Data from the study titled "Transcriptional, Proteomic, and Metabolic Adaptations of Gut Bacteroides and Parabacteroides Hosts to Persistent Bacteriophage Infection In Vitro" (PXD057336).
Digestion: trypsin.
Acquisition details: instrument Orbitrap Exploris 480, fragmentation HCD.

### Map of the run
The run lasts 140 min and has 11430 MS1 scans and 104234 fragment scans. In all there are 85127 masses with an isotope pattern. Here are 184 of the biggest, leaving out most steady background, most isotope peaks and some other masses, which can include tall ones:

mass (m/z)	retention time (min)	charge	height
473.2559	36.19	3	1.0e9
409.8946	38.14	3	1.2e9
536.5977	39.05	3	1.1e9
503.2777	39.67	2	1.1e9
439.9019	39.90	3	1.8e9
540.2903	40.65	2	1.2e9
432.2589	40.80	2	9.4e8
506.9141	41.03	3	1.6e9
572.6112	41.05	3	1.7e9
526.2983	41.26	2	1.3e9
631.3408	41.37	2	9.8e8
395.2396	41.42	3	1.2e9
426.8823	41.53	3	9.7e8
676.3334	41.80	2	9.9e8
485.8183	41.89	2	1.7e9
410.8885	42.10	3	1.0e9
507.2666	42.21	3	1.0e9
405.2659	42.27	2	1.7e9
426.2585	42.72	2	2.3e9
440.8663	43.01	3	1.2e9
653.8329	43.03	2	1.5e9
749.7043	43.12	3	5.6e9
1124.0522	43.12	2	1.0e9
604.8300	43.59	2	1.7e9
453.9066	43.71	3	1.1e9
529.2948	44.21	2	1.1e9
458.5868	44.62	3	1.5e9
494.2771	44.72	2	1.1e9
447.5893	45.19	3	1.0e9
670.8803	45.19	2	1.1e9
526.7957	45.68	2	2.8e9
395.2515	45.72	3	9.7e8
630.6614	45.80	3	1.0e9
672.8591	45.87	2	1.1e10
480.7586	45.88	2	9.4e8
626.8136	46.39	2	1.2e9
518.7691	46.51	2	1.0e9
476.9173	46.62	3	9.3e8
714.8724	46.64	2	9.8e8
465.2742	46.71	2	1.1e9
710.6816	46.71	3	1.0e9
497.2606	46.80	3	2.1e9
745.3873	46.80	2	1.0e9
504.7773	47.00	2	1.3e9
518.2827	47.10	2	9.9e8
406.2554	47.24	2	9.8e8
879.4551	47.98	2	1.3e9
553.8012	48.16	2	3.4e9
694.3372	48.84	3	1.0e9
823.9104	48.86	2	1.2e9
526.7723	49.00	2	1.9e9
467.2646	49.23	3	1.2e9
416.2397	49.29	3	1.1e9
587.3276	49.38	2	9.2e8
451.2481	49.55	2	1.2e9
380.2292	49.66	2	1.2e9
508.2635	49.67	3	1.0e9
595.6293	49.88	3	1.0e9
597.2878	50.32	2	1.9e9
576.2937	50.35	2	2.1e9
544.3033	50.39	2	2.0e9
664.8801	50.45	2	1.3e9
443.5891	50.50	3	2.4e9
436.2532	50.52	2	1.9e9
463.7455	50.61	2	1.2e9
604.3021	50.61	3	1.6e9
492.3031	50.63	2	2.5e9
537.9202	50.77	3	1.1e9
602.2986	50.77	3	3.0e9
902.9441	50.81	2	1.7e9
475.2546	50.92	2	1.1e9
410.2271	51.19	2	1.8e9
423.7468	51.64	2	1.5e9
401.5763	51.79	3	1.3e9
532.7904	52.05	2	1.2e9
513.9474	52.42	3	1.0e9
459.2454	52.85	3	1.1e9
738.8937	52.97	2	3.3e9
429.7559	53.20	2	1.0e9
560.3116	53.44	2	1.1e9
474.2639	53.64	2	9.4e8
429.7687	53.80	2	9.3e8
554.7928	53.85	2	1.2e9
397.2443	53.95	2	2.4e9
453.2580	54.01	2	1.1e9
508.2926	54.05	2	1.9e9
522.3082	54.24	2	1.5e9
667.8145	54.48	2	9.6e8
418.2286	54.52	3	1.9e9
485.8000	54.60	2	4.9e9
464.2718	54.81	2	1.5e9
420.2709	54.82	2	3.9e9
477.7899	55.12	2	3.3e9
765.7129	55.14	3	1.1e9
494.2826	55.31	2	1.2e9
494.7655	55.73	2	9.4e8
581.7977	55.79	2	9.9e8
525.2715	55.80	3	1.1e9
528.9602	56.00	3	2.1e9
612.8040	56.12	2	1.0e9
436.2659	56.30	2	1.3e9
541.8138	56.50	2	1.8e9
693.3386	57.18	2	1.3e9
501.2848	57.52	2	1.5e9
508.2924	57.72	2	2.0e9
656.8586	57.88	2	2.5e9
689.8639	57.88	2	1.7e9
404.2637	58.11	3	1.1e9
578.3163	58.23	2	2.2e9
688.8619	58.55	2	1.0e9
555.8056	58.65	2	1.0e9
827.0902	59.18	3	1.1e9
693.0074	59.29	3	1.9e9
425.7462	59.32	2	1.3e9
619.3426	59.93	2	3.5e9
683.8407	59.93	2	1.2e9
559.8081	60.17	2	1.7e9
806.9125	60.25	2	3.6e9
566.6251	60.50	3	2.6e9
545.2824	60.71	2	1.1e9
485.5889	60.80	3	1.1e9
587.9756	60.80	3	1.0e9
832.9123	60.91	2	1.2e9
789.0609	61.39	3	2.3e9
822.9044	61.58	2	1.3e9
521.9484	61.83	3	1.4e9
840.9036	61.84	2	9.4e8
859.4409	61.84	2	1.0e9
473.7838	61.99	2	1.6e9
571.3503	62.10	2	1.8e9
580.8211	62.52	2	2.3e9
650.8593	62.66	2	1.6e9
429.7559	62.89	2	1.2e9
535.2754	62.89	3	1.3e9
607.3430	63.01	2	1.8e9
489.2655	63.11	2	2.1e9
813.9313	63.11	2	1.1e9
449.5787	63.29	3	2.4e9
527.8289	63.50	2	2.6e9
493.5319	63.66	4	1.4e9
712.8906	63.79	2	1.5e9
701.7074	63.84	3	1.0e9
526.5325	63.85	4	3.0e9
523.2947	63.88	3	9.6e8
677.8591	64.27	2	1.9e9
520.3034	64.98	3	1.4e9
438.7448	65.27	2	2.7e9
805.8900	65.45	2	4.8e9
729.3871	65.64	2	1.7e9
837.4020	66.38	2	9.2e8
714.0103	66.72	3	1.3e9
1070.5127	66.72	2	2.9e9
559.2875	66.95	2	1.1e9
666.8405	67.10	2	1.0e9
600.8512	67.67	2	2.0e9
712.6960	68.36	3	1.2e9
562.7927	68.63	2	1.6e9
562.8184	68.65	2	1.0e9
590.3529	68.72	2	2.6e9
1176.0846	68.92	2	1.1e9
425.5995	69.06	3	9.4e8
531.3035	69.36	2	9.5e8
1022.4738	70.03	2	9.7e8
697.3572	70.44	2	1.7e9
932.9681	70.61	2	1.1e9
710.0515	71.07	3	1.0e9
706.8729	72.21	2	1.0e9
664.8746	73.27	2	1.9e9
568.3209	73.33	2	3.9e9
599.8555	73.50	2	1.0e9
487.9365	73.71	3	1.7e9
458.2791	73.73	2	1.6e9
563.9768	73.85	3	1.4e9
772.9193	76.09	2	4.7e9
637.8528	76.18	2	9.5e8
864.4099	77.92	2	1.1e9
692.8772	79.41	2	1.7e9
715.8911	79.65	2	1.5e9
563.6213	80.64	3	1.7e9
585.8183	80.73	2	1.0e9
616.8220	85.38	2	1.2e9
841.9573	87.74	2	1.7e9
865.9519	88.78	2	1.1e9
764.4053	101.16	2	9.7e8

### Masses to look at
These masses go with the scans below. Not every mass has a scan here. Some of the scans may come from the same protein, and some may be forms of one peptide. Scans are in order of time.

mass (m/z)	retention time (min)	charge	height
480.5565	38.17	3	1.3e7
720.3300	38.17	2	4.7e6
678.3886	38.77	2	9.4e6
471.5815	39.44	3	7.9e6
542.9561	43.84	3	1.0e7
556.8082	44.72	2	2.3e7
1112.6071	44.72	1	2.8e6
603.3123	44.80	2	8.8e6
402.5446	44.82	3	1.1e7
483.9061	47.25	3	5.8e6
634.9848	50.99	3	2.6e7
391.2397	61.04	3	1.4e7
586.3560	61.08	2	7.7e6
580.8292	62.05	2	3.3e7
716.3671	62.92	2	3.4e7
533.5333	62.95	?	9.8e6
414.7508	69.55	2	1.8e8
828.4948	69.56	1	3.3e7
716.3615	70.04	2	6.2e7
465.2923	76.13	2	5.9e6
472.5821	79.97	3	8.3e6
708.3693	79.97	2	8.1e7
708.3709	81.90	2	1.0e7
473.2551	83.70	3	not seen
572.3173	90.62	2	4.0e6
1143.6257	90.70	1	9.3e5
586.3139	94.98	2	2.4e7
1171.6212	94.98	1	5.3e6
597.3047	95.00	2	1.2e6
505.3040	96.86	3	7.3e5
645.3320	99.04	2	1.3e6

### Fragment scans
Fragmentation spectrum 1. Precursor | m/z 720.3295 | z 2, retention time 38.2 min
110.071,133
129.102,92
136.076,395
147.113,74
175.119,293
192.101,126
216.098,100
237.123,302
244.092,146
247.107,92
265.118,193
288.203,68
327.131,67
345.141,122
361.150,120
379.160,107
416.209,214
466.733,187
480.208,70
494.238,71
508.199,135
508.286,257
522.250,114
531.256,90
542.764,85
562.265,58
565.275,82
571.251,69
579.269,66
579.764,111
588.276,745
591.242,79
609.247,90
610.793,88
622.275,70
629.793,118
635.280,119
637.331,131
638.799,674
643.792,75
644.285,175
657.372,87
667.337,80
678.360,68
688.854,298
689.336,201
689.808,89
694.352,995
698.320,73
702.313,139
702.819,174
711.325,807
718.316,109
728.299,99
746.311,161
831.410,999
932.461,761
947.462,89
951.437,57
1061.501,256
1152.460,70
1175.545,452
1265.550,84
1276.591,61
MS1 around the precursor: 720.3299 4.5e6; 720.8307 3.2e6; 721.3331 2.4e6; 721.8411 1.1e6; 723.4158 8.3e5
What it could be: {"YTNETHGEGYLR": 0.99}
Protein: a variant or close relative of AAA family ATPase (DWX27_10610, A0A3E4KRZ9, Bacteroides intestinalis)
Peak assignments: 110.07 imm(H) | 136.08 imm(Y) | 175.12 y1 | 216.10 int. TN | 237.12 a2 | 244.09 int. NE | 247.11 b2-18 | 265.12 b2 | 288.20 y2 | 327.13 int. TNE-18 | 345.14 int. TNE | 361.15 b3-18 | 379.16 b3 | 416.21 y7^2+ | 466.73 y8^2+ | 480.21 a4 | 508.20 b4 | 508.29 y4 | 522.25 y9-18^2+ | 531.26 y9^2+ | 579.27 y10-18^2+ | 579.76 y10-17^2+ | 588.28 y10^2+ | 591.24 b5-18 | 609.25 b5 | 629.79 y11-18^2+ | 637.33 y5 | 638.80 y11^2+ | 694.35 y6 | 711.33 prec-18^2+ | 718.32 a6 | 728.30 b6-18 | 746.31 b6 | 831.41 y7 | 932.46 y8 | 1061.50 y9 | 1152.46 b10 | 1175.55 y10 | 1265.55 b11 | 1276.59 y11

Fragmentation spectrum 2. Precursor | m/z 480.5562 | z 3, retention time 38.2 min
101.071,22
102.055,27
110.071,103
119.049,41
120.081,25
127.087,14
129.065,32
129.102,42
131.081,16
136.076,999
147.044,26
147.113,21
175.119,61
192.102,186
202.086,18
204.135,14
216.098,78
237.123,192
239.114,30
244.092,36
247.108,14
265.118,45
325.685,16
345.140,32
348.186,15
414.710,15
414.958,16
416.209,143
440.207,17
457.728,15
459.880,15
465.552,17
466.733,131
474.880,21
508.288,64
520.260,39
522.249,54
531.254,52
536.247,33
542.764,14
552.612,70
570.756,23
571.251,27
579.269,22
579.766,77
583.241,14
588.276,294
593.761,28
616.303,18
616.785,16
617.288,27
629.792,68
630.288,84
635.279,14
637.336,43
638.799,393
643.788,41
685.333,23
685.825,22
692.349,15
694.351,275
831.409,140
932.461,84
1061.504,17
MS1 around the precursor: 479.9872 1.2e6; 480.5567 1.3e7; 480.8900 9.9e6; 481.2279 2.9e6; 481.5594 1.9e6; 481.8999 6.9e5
Same neutral mass as scan 1, in a different charge state and at about the same time. The peaks in common include that scan's y7, y7^2+, y8, y8^2+, y9, y9^2+, y10^2+ and y11^2+.
What it could be: {"YTNETHGEGYLR": 0.99}
Protein: a variant or close relative of AAA family ATPase (DWX27_10610, A0A3E4KRZ9, Bacteroides intestinalis)
Peak assignments: 102.06 imm(E) | 110.07 imm(H) | 136.08 imm(Y) | 175.12 y1 | 216.10 int. TN | 237.12 a2 | 239.11 int. TH | 244.09 int. NE | 247.11 b2-18 | 265.12 b2 | 345.14 int. TNE | 416.21 y7^2+ | 457.73 y8-18^2+ | 466.73 y8^2+ | 474.88 prec-17^3+ | 508.29 y4 | 522.25 y9-18^2+ | 531.25 y9^2+ | 579.27 y10-18^2+ | 579.77 y10-17^2+ | 588.28 y10^2+ | 629.79 y11-18^2+ | 630.29 y11-17^2+ | 637.34 y5 | 638.80 y11^2+ | 694.35 y6 | 831.41 y7 | 932.46 y8 | 1061.50 y9

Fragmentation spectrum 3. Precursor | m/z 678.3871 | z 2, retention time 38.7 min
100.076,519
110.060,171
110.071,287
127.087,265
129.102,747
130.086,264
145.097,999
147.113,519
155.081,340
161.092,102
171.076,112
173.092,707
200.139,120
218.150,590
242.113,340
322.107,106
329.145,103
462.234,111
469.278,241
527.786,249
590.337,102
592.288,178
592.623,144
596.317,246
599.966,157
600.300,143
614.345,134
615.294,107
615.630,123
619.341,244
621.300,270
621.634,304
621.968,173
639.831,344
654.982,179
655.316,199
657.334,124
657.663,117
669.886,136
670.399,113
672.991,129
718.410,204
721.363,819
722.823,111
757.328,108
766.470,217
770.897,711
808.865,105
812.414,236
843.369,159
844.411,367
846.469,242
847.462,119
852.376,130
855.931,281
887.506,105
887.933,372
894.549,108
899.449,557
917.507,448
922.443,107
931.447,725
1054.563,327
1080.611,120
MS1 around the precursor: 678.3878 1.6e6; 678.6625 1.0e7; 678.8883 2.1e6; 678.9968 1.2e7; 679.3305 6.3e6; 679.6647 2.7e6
What it could be: {"KNIAPNVSGSLAGK": 0.40, "MVHLRQTKVDK picked at isotope +1": 0.10}
Protein: Putative outer membrane protein, probably involved in nutrient binding (BDI_3126, A6LGL8, Parabacteroides distasonis), if the peptide is right
Peak assignments (best match): 129.10 y1-18 | 130.09 y1-17 | 147.11 y1 | 596.32 b13-18^2+ | 614.35 y13^2+ | 619.34 y7 | 669.89 prec-17^2+ | 718.41 y8

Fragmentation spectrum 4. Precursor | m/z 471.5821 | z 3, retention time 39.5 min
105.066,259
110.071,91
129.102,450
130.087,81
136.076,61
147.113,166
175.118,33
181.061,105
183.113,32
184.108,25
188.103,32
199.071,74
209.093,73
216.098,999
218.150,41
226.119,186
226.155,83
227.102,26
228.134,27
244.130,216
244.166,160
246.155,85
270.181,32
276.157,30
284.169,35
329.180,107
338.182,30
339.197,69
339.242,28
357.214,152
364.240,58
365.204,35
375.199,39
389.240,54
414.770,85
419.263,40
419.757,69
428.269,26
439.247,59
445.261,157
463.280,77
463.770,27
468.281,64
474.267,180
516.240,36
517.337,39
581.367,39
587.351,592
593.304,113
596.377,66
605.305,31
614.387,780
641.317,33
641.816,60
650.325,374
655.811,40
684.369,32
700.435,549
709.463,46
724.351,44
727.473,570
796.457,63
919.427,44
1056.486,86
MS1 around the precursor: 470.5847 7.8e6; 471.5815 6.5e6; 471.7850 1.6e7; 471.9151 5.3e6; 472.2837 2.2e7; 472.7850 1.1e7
What it could be: {"INLRDEYQHPK": 0.90}
Protein: Phosphoribosyltransferase (EAJ06_21280, A0A415AQ24, Bacteroides intestinalis)
Peak assignments: 110.07 imm(H) | 129.10 y1-18 | 130.09 y1-17 | 136.08 imm(Y) | 147.11 y1 | 226.16 y2-18 | 228.13 b2 | 244.17 y2 | 593.30 y9^2+ | 641.32 y10-18^2+ | 641.82 y10-17^2+ | 650.33 y10^2+

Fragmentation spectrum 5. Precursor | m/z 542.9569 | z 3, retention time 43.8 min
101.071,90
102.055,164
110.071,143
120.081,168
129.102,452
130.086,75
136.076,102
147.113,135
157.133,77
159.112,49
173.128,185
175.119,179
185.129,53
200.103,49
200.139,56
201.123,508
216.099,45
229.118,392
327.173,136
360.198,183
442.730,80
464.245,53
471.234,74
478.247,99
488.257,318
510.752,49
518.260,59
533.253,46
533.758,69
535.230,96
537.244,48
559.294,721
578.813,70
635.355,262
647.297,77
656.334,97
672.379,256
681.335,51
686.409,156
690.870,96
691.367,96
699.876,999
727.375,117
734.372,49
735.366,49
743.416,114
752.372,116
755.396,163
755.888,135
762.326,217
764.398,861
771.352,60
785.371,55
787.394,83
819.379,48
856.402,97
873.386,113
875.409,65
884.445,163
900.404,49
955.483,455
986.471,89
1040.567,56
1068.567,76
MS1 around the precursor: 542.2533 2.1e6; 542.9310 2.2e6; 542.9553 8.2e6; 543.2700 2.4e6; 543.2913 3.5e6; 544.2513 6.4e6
What it could be: {"VEELRQEAIAQANR": 0.99}
Protein: AAA family ATPase (DWX27_10610, A0A3E4KRZ9, Bacteroides intestinalis)
Peak assignments: 101.07 imm(Q) | 102.06 imm(E) | 157.13 int. AI-28 | 175.12 y1 | 185.13 int. AI | 200.10 int. AQ | 201.12 a2 | 229.12 b2 | 360.20 y3 | 442.73 b7^2+ | 471.23 y4-17 | 478.25 b8^2+ | 488.26 y4 | 559.29 y5 | 578.81 y10^2+ | 635.36 y11^2+ | 672.38 y6 | 690.87 y12-18^2+ | 691.37 y12-17^2+ | 699.88 y12^2+ | 743.42 y7 | 755.89 y13-17^2+ | 764.40 y13^2+ | 884.45 b7 | 955.48 b8 | 1040.57 a9 | 1068.57 b9
Probably mixed in: FGKNYAALDEDQQK/3 at m/z 542.93, with 147.11 y1 | 518.26 y4 | 647.30 y5 | 681.34 b6 | 752.37 b7 | 762.33 y6 | 875.41 y7

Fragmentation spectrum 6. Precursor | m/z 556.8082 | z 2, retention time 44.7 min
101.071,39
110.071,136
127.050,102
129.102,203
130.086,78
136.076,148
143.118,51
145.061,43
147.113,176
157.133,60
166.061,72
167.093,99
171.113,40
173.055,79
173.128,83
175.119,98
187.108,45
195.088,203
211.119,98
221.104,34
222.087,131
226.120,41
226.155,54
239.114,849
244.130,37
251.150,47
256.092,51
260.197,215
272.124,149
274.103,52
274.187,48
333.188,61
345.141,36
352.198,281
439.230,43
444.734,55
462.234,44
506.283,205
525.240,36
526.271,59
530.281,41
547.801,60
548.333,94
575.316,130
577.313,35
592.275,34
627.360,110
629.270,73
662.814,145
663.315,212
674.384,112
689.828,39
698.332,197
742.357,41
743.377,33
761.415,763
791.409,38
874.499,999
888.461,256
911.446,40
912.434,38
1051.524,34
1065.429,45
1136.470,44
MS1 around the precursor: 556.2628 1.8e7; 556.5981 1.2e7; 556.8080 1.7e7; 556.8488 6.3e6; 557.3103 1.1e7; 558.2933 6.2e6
What it could be: {"THLSVLEASR": 0.99}
Protein: Rpn family recombination-promoting nuclease/putative transposase (DWX27_13055, A0AAQ0LM32, Bacteroides intestinalis)
Peak assignments: 110.07 imm(H) | 175.12 y1 | 187.11 int. SV | 211.12 a2 | 221.10 b2-18 | 239.11 b2 | 251.15 int. HL | 333.19 y3 | 352.20 b3 | 439.23 b4 | 462.23 y4 | 506.28 y9^2+ | 547.80 prec-18^2+ | 575.32 y5 | 674.38 y6 | 761.42 y7 | 874.50 y8
Probably mixed in: GDVAGTDYPKAC[Carbamidomethyl]GDLK/3 at m/z 556.26, with 147.11 y1 | 173.06 b2 | 260.20 y2 | 272.12 b3 | 592.28 y5 | 663.32 y6 | 791.41 y7 | 888.46 y8 | 1051.52 y9

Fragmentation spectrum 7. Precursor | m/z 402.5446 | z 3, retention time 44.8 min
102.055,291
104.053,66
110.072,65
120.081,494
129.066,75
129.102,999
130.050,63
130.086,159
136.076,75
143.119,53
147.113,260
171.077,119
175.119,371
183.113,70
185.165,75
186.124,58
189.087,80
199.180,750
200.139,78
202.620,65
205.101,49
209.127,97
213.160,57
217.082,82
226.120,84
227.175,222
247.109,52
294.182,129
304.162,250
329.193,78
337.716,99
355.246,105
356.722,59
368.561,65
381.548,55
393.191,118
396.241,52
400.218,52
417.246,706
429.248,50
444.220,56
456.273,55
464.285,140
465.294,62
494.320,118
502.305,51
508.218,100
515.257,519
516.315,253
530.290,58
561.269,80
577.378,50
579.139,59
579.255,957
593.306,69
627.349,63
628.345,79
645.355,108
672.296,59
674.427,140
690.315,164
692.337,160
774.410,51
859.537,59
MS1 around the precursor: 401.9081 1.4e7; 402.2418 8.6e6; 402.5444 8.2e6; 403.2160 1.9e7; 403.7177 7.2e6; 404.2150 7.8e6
What it could be: {"AKTMEEVLER": 0.99}
Protein: Phosphoribosyltransferase (EAJ06_21280, A0A415AQ24, Bacteroides intestinalis)
Peak assignments: 102.06 imm(E) | 104.05 imm(M) | 175.12 y1 | 183.11 b2-17 | 200.14 b2 | 209.13 y3^2+ | 304.16 y2 | 400.22 y3-17 | 417.25 y3 | 444.22 y7-18^2+ | 516.32 y4 | 561.27 b5 | 627.35 y5-18 | 645.36 y5 | 672.30 b6-18 | 690.32 b6 | 774.41 y6
Probably mixed in: TDKGKPLGLFK/3 at m/z 401.91, with 147.11 y1 | 217.08 b2 | 294.18 y2 | 464.29 y4 | 530.29 b5 | 674.43 y6 | 859.54 y8

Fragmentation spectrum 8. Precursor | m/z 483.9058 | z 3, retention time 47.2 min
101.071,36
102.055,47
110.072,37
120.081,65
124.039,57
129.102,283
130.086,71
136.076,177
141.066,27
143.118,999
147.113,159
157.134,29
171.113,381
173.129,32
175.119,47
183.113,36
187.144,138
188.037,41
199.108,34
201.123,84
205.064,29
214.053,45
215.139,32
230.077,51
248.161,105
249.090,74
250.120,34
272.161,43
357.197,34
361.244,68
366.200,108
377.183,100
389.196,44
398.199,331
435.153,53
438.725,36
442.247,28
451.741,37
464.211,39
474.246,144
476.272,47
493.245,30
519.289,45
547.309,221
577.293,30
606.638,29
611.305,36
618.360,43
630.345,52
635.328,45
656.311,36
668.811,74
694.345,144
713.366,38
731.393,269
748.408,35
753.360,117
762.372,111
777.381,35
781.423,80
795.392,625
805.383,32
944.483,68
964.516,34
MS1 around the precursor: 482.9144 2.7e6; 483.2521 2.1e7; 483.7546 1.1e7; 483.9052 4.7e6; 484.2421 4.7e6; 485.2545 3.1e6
What it could be: {"LDNYYYVDKTR": 0.90}
Protein: AAA family ATPase (DWX27_10610, A0A3E4KRZ9, Bacteroides intestinalis)
Peak assignments: 136.08 imm(Y) | 175.12 y1 | 201.12 a2 | 519.29 y4 | 611.31 y9^2+ | 618.36 y5 | 668.81 y10^2+ | 781.42 y6 | 944.48 y7
Probably mixed in: AVTM[Oxidation]ADITK/2 at m/z 483.25, with 147.11 y1 | 171.11 b2 | 248.16 y2 | 272.16 b3 | 361.24 y3 | 476.27 y4 | 547.31 y5 | 694.35 y6 | 795.39 y7

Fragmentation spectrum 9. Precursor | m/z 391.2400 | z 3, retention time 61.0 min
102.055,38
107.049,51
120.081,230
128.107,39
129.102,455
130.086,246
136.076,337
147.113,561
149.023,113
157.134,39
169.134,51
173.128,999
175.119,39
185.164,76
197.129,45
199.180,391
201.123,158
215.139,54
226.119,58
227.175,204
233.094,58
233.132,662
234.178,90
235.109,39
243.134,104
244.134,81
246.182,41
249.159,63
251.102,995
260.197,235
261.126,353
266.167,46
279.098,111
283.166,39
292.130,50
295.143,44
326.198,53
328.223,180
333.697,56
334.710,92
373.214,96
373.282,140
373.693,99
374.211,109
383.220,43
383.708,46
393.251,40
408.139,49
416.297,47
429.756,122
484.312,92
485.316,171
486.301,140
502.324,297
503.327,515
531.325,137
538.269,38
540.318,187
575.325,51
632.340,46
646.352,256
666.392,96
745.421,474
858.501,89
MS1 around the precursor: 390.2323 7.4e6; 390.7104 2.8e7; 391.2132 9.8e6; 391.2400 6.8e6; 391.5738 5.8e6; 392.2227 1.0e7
What it could be: {"SILLVDDRIK": 0.99}
Protein: Phosphoribosyltransferase (EAJ06_21280, A0A415AQ24, Bacteroides intestinalis)
Peak assignments: 129.10 y1-18 | 130.09 y1-17 | 147.11 y1 | 173.13 a2 | 201.12 b2 | 260.20 y2 | 266.17 y4^2+ | 373.21 y6^2+ | 416.30 y3 | 429.76 y7^2+ | 486.30 y8^2+ | 531.33 y4 | 646.35 y5 | 745.42 y6 | 858.50 y7

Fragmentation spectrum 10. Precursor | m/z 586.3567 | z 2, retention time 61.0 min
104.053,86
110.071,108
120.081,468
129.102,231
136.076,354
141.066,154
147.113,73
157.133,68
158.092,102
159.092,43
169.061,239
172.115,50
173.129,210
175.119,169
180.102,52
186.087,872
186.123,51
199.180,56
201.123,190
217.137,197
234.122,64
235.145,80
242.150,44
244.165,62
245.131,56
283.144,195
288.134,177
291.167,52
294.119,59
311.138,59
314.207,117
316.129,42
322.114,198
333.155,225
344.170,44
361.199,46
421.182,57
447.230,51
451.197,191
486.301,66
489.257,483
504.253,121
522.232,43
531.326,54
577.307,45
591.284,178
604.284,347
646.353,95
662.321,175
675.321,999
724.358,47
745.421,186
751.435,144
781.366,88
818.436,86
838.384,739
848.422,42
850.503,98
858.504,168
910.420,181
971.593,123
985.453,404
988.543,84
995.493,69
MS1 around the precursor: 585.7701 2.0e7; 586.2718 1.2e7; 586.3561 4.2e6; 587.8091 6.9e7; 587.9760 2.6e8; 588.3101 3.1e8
Same neutral mass as scan 9, in a different charge state and at about the same time. The peaks in common include scan 9's b2, y1, y4, y5, y6, y7 and y8^2+.
What it could be: {"SILLVDDRIK": 0.90}
Protein: Phosphoribosyltransferase (EAJ06_21280, A0A415AQ24, Bacteroides intestinalis)
Peak assignments: 129.10 y1-18 | 147.11 y1 | 173.13 a2 | 201.12 b2 | 314.21 b3 | 486.30 y8^2+ | 531.33 y4 | 646.35 y5 | 745.42 y6 | 858.50 y7 | 971.59 y8
Probably mixed in: ANFYADGAWR/2 at m/z 585.77, with 175.12 y1 | 186.09 b2 | 333.16 b3 | 361.20 y2 | 489.26 y4 | 604.28 y5 | 675.32 y6 | 838.38 y7 | 985.45 y8

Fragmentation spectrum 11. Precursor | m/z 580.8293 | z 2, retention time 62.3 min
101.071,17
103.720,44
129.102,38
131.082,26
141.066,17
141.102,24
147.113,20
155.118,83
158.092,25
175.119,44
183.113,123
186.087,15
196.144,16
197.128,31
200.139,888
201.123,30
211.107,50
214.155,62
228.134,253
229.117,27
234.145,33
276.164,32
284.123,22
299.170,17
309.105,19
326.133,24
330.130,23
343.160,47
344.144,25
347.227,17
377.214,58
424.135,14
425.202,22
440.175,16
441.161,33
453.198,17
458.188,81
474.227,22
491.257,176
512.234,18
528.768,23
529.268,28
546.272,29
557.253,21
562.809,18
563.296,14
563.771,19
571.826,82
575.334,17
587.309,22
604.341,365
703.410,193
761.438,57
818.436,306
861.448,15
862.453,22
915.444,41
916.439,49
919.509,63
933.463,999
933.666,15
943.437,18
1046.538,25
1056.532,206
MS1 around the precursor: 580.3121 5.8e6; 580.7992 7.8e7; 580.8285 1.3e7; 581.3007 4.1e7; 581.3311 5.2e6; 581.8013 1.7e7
What it could be: {"QLGTSVDLISK": 0.90}
Protein: Rpn family recombination-promoting nuclease/putative transposase (DWX27_13055, A0AAQ0LM32, Bacteroides intestinalis)
Peak assignments: 101.07 a1 | 129.10 y1-18 | 147.11 y1 | 214.16 a2 | 234.15 y2 | 299.17 b3 | 347.23 y3 | 571.83 prec-18^2+ | 575.33 y5 | 761.44 y7 | 919.51 y9
Probably mixed in: NLDDVLNTTR/2 at m/z 580.80, with 175.12 y1 | 228.13 b2 | 276.16 y2 | 343.16 b3 | 377.21 y3 | 458.19 b4 | 491.26 y4 | 557.25 b5 | 604.34 y5 | 703.41 y6 | 818.44 y7 | 933.46 y8 | 1046.54 y9

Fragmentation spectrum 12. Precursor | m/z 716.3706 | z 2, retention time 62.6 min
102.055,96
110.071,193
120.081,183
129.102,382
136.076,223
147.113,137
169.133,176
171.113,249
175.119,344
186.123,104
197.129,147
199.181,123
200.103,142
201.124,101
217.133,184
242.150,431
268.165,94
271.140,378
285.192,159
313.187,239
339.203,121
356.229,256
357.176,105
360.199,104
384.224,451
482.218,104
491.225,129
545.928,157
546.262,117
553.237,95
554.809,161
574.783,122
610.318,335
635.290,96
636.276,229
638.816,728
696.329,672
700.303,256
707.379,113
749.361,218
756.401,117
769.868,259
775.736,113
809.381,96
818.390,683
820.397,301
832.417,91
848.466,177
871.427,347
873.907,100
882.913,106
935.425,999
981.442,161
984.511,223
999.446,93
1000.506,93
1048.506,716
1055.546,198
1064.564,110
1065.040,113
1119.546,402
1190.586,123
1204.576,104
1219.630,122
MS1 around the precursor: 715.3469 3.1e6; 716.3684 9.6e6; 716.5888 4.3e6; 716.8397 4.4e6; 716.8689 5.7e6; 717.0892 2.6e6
What it could be: {"LGAAAIDAIM[Oxidation]EGQR": 0.90}
Protein: ATP-dependent 6-phosphofructokinase (pfkA, A0A3E4IK69, Bacteroides intestinalis)
Peak assignments: 102.06 imm(E) | 171.11 b2 | 175.12 y1 | 200.10 int. GAA | 242.15 b3 | 271.14 int. GAAA | 285.19 a4 | 313.19 b4 | 356.23 a5 | 360.20 y3 | 384.22 b5 | 636.28 y5 | 749.36 y6 | 756.40 y7-64 | 820.40 y7 | 871.43 y8-64 | 935.43 y8 | 984.51 y9-64 | 1048.51 y9 | 1055.55 y10-64 | 1119.55 y10 | 1190.59 y11

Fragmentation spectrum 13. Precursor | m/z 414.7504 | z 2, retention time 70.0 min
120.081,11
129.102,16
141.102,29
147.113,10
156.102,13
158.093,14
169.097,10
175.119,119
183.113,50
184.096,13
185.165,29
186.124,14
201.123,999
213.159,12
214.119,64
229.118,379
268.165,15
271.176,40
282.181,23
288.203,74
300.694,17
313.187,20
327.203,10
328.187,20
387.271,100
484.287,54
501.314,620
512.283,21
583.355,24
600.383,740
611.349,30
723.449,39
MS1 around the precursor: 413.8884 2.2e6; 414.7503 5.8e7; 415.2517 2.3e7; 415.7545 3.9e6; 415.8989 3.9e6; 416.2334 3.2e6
What it could be: {"DLVNVLR": 0.99}
Protein: ATP-dependent 6-phosphofructokinase (pfkA, A0A3E4IK69, Bacteroides intestinalis)
Peak assignments: 158.09 y1-17 | 175.12 y1 | 185.17 int. LV-28 | 186.12 int. VN-28 | 201.12 a2 | 213.16 int. LV | 214.12 int. VN | 229.12 b2 | 271.18 y2-17 | 288.20 y2 | 300.69 y5^2+ | 313.19 int. VNV | 327.20 int. LVN | 328.19 b3 | 387.27 y3 | 484.29 y4-17 | 501.31 y4 | 583.36 y5-17 | 600.38 y5

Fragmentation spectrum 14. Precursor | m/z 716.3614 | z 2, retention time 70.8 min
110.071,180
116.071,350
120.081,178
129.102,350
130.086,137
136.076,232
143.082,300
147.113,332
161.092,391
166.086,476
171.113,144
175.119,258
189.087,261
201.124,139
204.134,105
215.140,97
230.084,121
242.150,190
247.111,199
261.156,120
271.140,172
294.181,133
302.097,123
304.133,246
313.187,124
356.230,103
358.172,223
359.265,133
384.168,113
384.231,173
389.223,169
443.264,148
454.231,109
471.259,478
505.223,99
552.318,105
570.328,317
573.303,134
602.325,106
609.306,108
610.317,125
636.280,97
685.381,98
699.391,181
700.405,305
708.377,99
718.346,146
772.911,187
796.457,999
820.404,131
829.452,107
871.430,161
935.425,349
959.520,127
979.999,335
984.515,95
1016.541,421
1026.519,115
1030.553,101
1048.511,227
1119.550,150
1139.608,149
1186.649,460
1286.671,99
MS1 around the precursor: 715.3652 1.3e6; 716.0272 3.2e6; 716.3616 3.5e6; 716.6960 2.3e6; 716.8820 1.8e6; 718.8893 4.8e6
Same precursor as scan 12, but 8 min later. The peaks in common include scan 12's b3, b4, y1, y5, y7, y8, y9 and y10.
What it could be: {"LGAAAIDAIM[Oxidation]EGQR": 0.90}
Protein: ATP-dependent 6-phosphofructokinase (pfkA, A0A3E4IK69, Bacteroides intestinalis)
Peak assignments: 171.11 b2 | 175.12 y1 | 242.15 b3 | 271.14 int. GAAA | 313.19 b4 | 636.28 y5 | 796.46 b9 | 820.40 y7 | 871.43 y8-64 | 935.43 y8 | 984.52 y9-64 | 1048.51 y9 | 1119.55 y10

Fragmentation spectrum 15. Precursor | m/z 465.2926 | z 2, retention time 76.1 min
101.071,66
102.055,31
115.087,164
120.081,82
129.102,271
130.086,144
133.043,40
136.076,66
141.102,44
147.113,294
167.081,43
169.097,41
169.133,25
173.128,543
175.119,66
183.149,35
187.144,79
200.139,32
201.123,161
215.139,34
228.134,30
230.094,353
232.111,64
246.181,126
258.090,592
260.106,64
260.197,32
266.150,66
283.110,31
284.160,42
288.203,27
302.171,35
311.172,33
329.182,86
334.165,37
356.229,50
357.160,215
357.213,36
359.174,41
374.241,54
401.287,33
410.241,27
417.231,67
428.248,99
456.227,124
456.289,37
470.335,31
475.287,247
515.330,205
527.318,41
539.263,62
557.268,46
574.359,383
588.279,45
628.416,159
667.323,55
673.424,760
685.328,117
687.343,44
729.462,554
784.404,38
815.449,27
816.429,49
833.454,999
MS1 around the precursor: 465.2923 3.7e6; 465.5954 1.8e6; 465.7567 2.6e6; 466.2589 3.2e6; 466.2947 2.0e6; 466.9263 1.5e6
What it could be: {"SLTLNLLR": 0.99}
Protein: AAA family ATPase (DWX27_10610, A0A3E4KRZ9, Bacteroides intestinalis)
Peak assignments: 173.13 a2 | 175.12 y1 | 201.12 b2 | 284.16 b3-18 | 288.20 y2 | 302.17 b3 | 311.17 int. TLN-18 | 329.18 int. TLN | 356.23 y6-18^2+ | 401.29 y3 | 456.29 prec-18^2+ | 515.33 y4 | 628.42 y5 | 729.46 y6

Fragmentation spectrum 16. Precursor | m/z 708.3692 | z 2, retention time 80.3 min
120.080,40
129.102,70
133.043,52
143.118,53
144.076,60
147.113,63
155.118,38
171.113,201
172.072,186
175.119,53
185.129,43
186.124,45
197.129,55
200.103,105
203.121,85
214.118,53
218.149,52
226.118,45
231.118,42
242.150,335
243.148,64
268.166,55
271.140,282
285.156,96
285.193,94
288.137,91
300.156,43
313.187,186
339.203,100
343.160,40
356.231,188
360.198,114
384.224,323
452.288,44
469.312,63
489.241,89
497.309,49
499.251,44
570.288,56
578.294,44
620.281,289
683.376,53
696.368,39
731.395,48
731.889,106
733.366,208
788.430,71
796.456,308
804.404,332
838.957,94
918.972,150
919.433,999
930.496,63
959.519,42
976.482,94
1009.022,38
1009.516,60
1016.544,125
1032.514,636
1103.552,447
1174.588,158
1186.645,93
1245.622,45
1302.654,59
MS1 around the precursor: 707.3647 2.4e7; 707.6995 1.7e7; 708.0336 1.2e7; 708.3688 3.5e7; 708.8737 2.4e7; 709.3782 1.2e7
Relative to scan 14, the neutral mass is about 15.98 Da lighter. Recurring here: scan 14's b2, b3, b4, b9 and y1. Moved by the same mass: that scan's y5 to 620.28, y7 to 804.40, y8 to 919.43, y9 to 1032.51, y10 to 1103.55.
What it could be: {"LGAAAIDAIMEGQR": 0.99}
Protein: ATP-dependent 6-phosphofructokinase (pfkA, A0A3E4IK69, Bacteroides intestinalis)
Peak assignments: 143.12 a2 | 171.11 b2 | 175.12 y1 | 185.13 int. AI | 200.10 int. GAA | 214.12 int. AAA | 242.15 b3 | 271.14 int. GAAA | 285.19 a4 | 300.16 int. AID | 313.19 b4 | 356.23 a5 | 360.20 y3 | 384.22 b5 | 469.31 a6 | 489.24 y4 | 497.31 b6 | 620.28 y5 | 683.38 b8 | 733.37 y6 | 796.46 b9 | 804.40 y7 | 919.43 y8 | 1032.51 y9 | 1103.55 y10 | 1174.59 y11 | 1245.62 y12 | 1302.65 y13

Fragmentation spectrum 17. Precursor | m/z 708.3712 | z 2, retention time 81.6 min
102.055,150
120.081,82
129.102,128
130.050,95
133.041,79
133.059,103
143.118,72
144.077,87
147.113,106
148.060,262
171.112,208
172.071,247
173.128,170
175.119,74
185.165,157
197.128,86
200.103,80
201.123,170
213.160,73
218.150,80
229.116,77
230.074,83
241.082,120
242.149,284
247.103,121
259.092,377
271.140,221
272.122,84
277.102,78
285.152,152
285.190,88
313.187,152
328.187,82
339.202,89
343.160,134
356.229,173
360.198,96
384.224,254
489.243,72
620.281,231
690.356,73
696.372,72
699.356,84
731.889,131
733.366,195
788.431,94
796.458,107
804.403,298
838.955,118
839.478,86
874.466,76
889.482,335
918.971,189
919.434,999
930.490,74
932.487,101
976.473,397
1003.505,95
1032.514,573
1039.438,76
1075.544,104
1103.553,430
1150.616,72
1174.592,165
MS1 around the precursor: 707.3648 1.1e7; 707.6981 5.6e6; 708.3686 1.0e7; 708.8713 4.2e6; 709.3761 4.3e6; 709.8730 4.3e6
Same precursor as scan 16. Shared peaks include that scan's y4, y5, y6, y7, y8, y9, y10 and y11.
What it could be: {"LGAAAIDAIMEGQR": 0.99}
Protein: ATP-dependent 6-phosphofructokinase (pfkA, A0A3E4IK69, Bacteroides intestinalis)
Peak assignments: 102.06 imm(E) | 143.12 a2 | 171.11 b2 | 175.12 y1 | 200.10 int. GAA | 242.15 b3 | 271.14 int. GAAA | 285.19 a4 | 313.19 b4 | 356.23 a5 | 360.20 y3 | 384.22 b5 | 489.24 y4 | 620.28 y5 | 699.36 prec-18^2+ | 733.37 y6 | 796.46 b9 | 804.40 y7 | 919.43 y8 | 1032.51 y9 | 1103.55 y10 | 1174.59 y11

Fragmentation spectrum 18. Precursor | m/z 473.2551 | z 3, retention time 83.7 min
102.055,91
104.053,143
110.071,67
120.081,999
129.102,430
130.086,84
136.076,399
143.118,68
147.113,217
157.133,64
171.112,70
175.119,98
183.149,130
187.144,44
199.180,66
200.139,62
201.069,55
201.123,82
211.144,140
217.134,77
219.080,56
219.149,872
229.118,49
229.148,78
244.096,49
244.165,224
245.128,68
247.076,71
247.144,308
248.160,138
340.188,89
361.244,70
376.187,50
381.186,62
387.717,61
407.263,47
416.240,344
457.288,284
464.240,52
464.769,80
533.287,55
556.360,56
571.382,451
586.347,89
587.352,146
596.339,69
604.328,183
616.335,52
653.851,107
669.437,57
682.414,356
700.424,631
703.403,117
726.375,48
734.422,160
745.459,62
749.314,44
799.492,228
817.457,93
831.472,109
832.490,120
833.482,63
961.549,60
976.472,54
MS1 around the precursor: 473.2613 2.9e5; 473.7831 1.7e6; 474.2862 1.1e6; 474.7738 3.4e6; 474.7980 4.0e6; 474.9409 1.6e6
What it could be: {"MDPLEYLVPGRK": 0.99}
Protein: AAA family ATPase (DWX27_10610, A0A3E4KRZ9, Bacteroides intestinalis)
Peak assignments: 102.06 imm(E) | 104.05 imm(M) | 129.10 y1-18 | 130.09 y1-17 | 136.08 imm(Y) | 147.11 y1 | 219.08 a2 | 229.15 y4^2+ | 247.08 b2 | 457.29 y4 | 556.36 y5 | 586.35 y10^2+ | 669.44 y6 | 749.31 b6 | 832.49 y7 | 961.55 y8
Probably mixed in: FVEPLITK/2 at m/z 473.78, with 247.14 b2 | 248.16 y2 | 361.24 y3 | 376.19 b3 | 571.38 y5 | 700.42 y6 | 799.49 y7

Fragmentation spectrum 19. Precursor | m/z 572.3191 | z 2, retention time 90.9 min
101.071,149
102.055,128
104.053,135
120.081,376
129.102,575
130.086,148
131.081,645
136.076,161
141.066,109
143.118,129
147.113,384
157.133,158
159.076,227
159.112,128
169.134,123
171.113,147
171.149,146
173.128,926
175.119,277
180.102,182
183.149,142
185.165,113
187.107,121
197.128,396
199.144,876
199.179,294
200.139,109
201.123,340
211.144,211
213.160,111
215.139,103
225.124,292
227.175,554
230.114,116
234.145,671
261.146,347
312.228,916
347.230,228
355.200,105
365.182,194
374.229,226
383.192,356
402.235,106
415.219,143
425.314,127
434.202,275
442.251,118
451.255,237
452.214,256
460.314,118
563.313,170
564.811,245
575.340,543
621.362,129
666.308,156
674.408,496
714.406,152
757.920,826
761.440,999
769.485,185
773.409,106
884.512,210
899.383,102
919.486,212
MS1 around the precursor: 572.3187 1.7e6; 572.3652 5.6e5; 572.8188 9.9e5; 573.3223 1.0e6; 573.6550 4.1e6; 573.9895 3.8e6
Against scan 11, the neutral mass is about 17.02 Da lighter. Shared peaks include scan 11's y1, y2, y3, y5 and y7.
What it could be: {"[Gln->pyro-Glu]-QLGTSVDLISK": 0.99}
Protein: Rpn family recombination-promoting nuclease/putative transposase (DWX27_13055, A0AAQ0LM32, Bacteroides intestinalis)
Peak assignments: 101.07 imm(Q) | 129.10 y1-18 | 130.09 y1-17 | 147.11 y1 | 197.13 a2 | 225.12 b2 | 234.15 y2 | 347.23 y3 | 355.20 a4 | 365.18 b4-18 | 383.19 b4 | 415.22 int. SVDL | 451.26 y9-18^2+ | 452.21 b5-18 | 460.31 y4 | 563.31 prec-18^2+ | 575.34 y5 | 666.31 b7-18 | 674.41 y6 | 761.44 y7

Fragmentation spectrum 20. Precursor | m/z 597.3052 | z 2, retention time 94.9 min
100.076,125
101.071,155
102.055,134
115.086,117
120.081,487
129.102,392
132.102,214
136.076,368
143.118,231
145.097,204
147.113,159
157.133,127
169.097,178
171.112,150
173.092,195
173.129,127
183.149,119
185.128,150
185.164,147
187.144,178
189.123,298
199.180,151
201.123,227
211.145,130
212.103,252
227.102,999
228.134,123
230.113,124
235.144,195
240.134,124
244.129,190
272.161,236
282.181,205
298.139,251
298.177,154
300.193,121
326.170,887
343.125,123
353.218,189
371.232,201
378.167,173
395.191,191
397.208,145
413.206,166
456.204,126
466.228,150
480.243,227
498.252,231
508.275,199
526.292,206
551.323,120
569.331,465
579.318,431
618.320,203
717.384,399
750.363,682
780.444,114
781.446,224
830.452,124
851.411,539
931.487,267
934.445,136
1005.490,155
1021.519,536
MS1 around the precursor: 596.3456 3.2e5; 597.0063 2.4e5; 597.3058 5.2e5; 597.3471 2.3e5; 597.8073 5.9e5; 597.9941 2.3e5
What it could be: {"ATGLTPEEIAGL, carrying a sodium ion in place of a proton (+21.982 Da) at an undetermined site": 0.90}
Protein: Rpn family recombination-promoting nuclease/putative transposase (DWX27_13055, A0AAQ0LM32, Bacteroides intestinalis)
Peak assignments: 102.06 imm(E) | 132.10 y1 | 145.10 a2 | 171.11 y2-18 | 173.09 b2 | 189.12 y2 | 212.10 b3-18 | 230.11 b3 | 272.16 int. TGL | 750.36 y7 | 851.41 y8 | 934.45 b9 | 1005.49 b10 | 1021.52 y10

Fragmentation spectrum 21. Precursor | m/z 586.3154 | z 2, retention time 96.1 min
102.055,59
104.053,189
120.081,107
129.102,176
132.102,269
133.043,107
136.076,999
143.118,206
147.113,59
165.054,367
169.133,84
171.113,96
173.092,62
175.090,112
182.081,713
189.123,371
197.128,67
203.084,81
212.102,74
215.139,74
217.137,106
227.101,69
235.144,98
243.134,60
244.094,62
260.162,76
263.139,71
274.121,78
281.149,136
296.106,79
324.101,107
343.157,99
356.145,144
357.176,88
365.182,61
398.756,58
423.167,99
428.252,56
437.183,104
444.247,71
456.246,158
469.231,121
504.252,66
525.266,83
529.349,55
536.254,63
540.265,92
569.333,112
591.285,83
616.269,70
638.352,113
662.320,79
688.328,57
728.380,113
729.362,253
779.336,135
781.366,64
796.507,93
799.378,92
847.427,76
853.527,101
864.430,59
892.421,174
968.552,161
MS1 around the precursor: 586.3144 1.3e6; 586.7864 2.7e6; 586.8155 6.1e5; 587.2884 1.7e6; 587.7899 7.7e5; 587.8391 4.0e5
Relative to scan 20, this peptide measures about 21.98 Da lighter. Shared peaks include scan 20's b2, y1 and y2. Moved by the same mass: that scan's y7 to 728.38.
What it could be: {"ATGLTPEEIAGL": 0.90}
Protein: Rpn family recombination-promoting nuclease/putative transposase (DWX27_13055, A0AAQ0LM32, Bacteroides intestinalis)
Peak assignments: 102.06 imm(E) | 132.10 y1 | 173.09 b2 | 189.12 y2 | 212.10 b3-18 | 260.16 y3 | 444.25 b5 | 728.38 y7 | 781.37 b8-18 | 799.38 b8
Probably mixed in: IGGEVLC[Carbamidomethyl]YVY/2 at m/z 586.79, with 171.11 b2 | 182.08 y1 | 281.15 y2 | 357.18 b4 | 456.25 b5 | 569.33 b6 | 729.36 b7 | 892.42 b8

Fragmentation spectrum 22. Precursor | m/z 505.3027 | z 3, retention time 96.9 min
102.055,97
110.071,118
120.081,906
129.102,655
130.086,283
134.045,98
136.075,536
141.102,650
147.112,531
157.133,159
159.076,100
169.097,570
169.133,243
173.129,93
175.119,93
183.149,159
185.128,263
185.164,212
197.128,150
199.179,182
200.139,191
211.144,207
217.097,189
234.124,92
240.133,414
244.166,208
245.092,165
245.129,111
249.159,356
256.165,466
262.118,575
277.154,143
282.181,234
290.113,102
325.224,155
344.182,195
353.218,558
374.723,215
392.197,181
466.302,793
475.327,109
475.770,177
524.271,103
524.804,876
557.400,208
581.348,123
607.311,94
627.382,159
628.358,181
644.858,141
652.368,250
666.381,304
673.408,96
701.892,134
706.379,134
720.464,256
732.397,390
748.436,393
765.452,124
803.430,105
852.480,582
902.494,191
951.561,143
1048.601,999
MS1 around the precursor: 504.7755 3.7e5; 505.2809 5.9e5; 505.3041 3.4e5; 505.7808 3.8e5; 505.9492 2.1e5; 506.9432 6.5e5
What it could be: no reliable match

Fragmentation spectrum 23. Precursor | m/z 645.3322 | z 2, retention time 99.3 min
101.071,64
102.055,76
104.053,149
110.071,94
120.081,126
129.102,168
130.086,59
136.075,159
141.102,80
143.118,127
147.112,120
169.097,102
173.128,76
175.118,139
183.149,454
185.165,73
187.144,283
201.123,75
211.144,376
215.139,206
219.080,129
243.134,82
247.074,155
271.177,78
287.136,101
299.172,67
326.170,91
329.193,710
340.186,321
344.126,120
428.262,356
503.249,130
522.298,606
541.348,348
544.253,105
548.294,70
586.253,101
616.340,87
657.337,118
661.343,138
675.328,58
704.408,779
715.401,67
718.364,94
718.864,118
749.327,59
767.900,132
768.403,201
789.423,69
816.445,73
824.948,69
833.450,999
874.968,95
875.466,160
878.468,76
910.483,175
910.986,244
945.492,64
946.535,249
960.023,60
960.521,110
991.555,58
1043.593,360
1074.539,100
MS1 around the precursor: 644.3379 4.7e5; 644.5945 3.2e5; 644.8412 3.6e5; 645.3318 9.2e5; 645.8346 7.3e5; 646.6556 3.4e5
Compared with scan 18, this peptide measures about 128.09 Da lighter. Recurring here: scan 18's b2. Shifted by that mass: scan 18's y4 to 329.19 (y3 here), y5 to 428.26 (y4 here), y6 to 541.35 (y5 here), y7 to 704.41 (y6 here), y8 to 833.45 (y7 here).
What it could be: {"MDPLEYLVPGR": 0.99}
Protein: AAA family ATPase (DWX27_10610, A0A3E4KRZ9, Bacteroides intestinalis)
Peak assignments: 102.06 imm(E) | 104.05 imm(M) | 136.08 imm(Y) | 175.12 y1 | 183.15 int. PL-28 | 211.14 int. PL | 215.14 int. LE-28 | 219.08 a2 | 243.13 int. LE | 247.07 b2 | 271.18 y5^2+ | 326.17 int. DPL | 329.19 y3 | 340.19 int. PLE | 344.13 b3 | 428.26 y4 | 503.25 int. PLEY | 522.30 y9^2+ | 541.35 y5 | 586.25 b5 | 704.41 y6 | 715.40 int. PLEYLV | 833.45 y7 | 946.54 y8 | 1043.59 y9

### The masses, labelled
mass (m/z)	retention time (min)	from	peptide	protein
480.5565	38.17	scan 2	YTNETHGEGYLR	a variant or close relative of AAA family ATPase (A0A3E4KRZ9)
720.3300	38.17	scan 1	YTNETHGEGYLR	a variant or close relative of AAA family ATPase (A0A3E4KRZ9)
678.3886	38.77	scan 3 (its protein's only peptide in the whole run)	KNIAPNVSGSLAGK (only a guess)	Putative outer membrane protein, probably involved in nutrient binding (A6LGL8), if the peptide is right (rests on one peptide)
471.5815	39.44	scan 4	INLRDEYQHPK	Phosphoribosyltransferase (A0A415AQ24)
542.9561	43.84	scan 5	VEELRQEAIAQANR	AAA family ATPase (A0A3E4KRZ9)
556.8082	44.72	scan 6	THLSVLEASR	Rpn family recombination-promoting nuclease/putative transposase (A0AAQ0LM32)
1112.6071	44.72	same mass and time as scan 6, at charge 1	THLSVLEASR	Rpn family recombination-promoting nuclease/putative transposase (A0AAQ0LM32)
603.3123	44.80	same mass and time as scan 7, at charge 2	AKTMEEVLER	Phosphoribosyltransferase (A0A415AQ24)
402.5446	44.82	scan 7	AKTMEEVLER	Phosphoribosyltransferase (A0A415AQ24)
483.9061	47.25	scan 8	LDNYYYVDKTR	AAA family ATPase (A0A3E4KRZ9)
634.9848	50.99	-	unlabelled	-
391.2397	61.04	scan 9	SILLVDDRIK	Phosphoribosyltransferase (A0A415AQ24)
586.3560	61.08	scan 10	SILLVDDRIK	Phosphoribosyltransferase (A0A415AQ24)
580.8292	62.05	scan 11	QLGTSVDLISK	Rpn family recombination-promoting nuclease/putative transposase (A0AAQ0LM32)
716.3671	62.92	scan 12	LGAAAIDAIM[Oxidation]EGQR	pfkA
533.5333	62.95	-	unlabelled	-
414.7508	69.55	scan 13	DLVNVLR	pfkA
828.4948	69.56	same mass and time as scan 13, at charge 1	DLVNVLR	pfkA
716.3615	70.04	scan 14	LGAAAIDAIM[Oxidation]EGQR	pfkA
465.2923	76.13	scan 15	SLTLNLLR	AAA family ATPase (A0A3E4KRZ9)
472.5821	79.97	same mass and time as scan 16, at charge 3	LGAAAIDAIMEGQR	pfkA
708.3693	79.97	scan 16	LGAAAIDAIMEGQR	pfkA
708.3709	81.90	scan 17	LGAAAIDAIMEGQR	pfkA
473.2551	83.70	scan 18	MDPLEYLVPGRK	AAA family ATPase (A0A3E4KRZ9)
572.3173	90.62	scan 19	[Gln->pyro-Glu]-QLGTSVDLISK	Rpn family recombination-promoting nuclease/putative transposase (A0AAQ0LM32)
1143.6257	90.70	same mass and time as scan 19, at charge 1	[Gln->pyro-Glu]-QLGTSVDLISK	Rpn family recombination-promoting nuclease/putative transposase (A0AAQ0LM32)
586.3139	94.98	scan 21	ATGLTPEEIAGL	Rpn family recombination-promoting nuclease/putative transposase (A0AAQ0LM32)
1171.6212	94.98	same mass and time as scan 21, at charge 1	ATGLTPEEIAGL	Rpn family recombination-promoting nuclease/putative transposase (A0AAQ0LM32)
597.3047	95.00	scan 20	ATGLTPEEIAGL with a sodium ion in place of a proton (+21.982 Da) (unlocalised)	Rpn family recombination-promoting nuclease/putative transposase (A0AAQ0LM32)
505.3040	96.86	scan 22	unlabelled	-
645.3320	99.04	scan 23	MDPLEYLVPGR	AAA family ATPase (A0A3E4KRZ9)

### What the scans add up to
- Scans 1, 2, 5, 8, 15, 18 and 23: 6 peptides of AAA family ATPase (DWX27_10610, A0A3E4KRZ9, Bacteroides intestinalis) or of its close relatives.
- Scans 4, 7, 9 and 10: 3 peptides of Phosphoribosyltransferase (EAJ06_21280, A0A415AQ24, Bacteroides intestinalis). These scans cover residues 2-11, 51-61 and 79-88 of its 131 residues.
- Scans 6, 11, 19, 20 and 21: 3 peptides of Rpn family recombination-promoting nuclease/putative transposase (DWX27_13055, A0AAQ0LM32, Bacteroides intestinalis). These scans cover residues 224-233 and 278-300 of its 300 residues.
- Scans 12, 13, 14, 16 and 17: 2 peptides of ATP-dependent 6-phosphofructokinase (pfkA, A0A3E4IK69, Bacteroides intestinalis). These scans cover residues 274-287 and 316-322 of its 326 residues.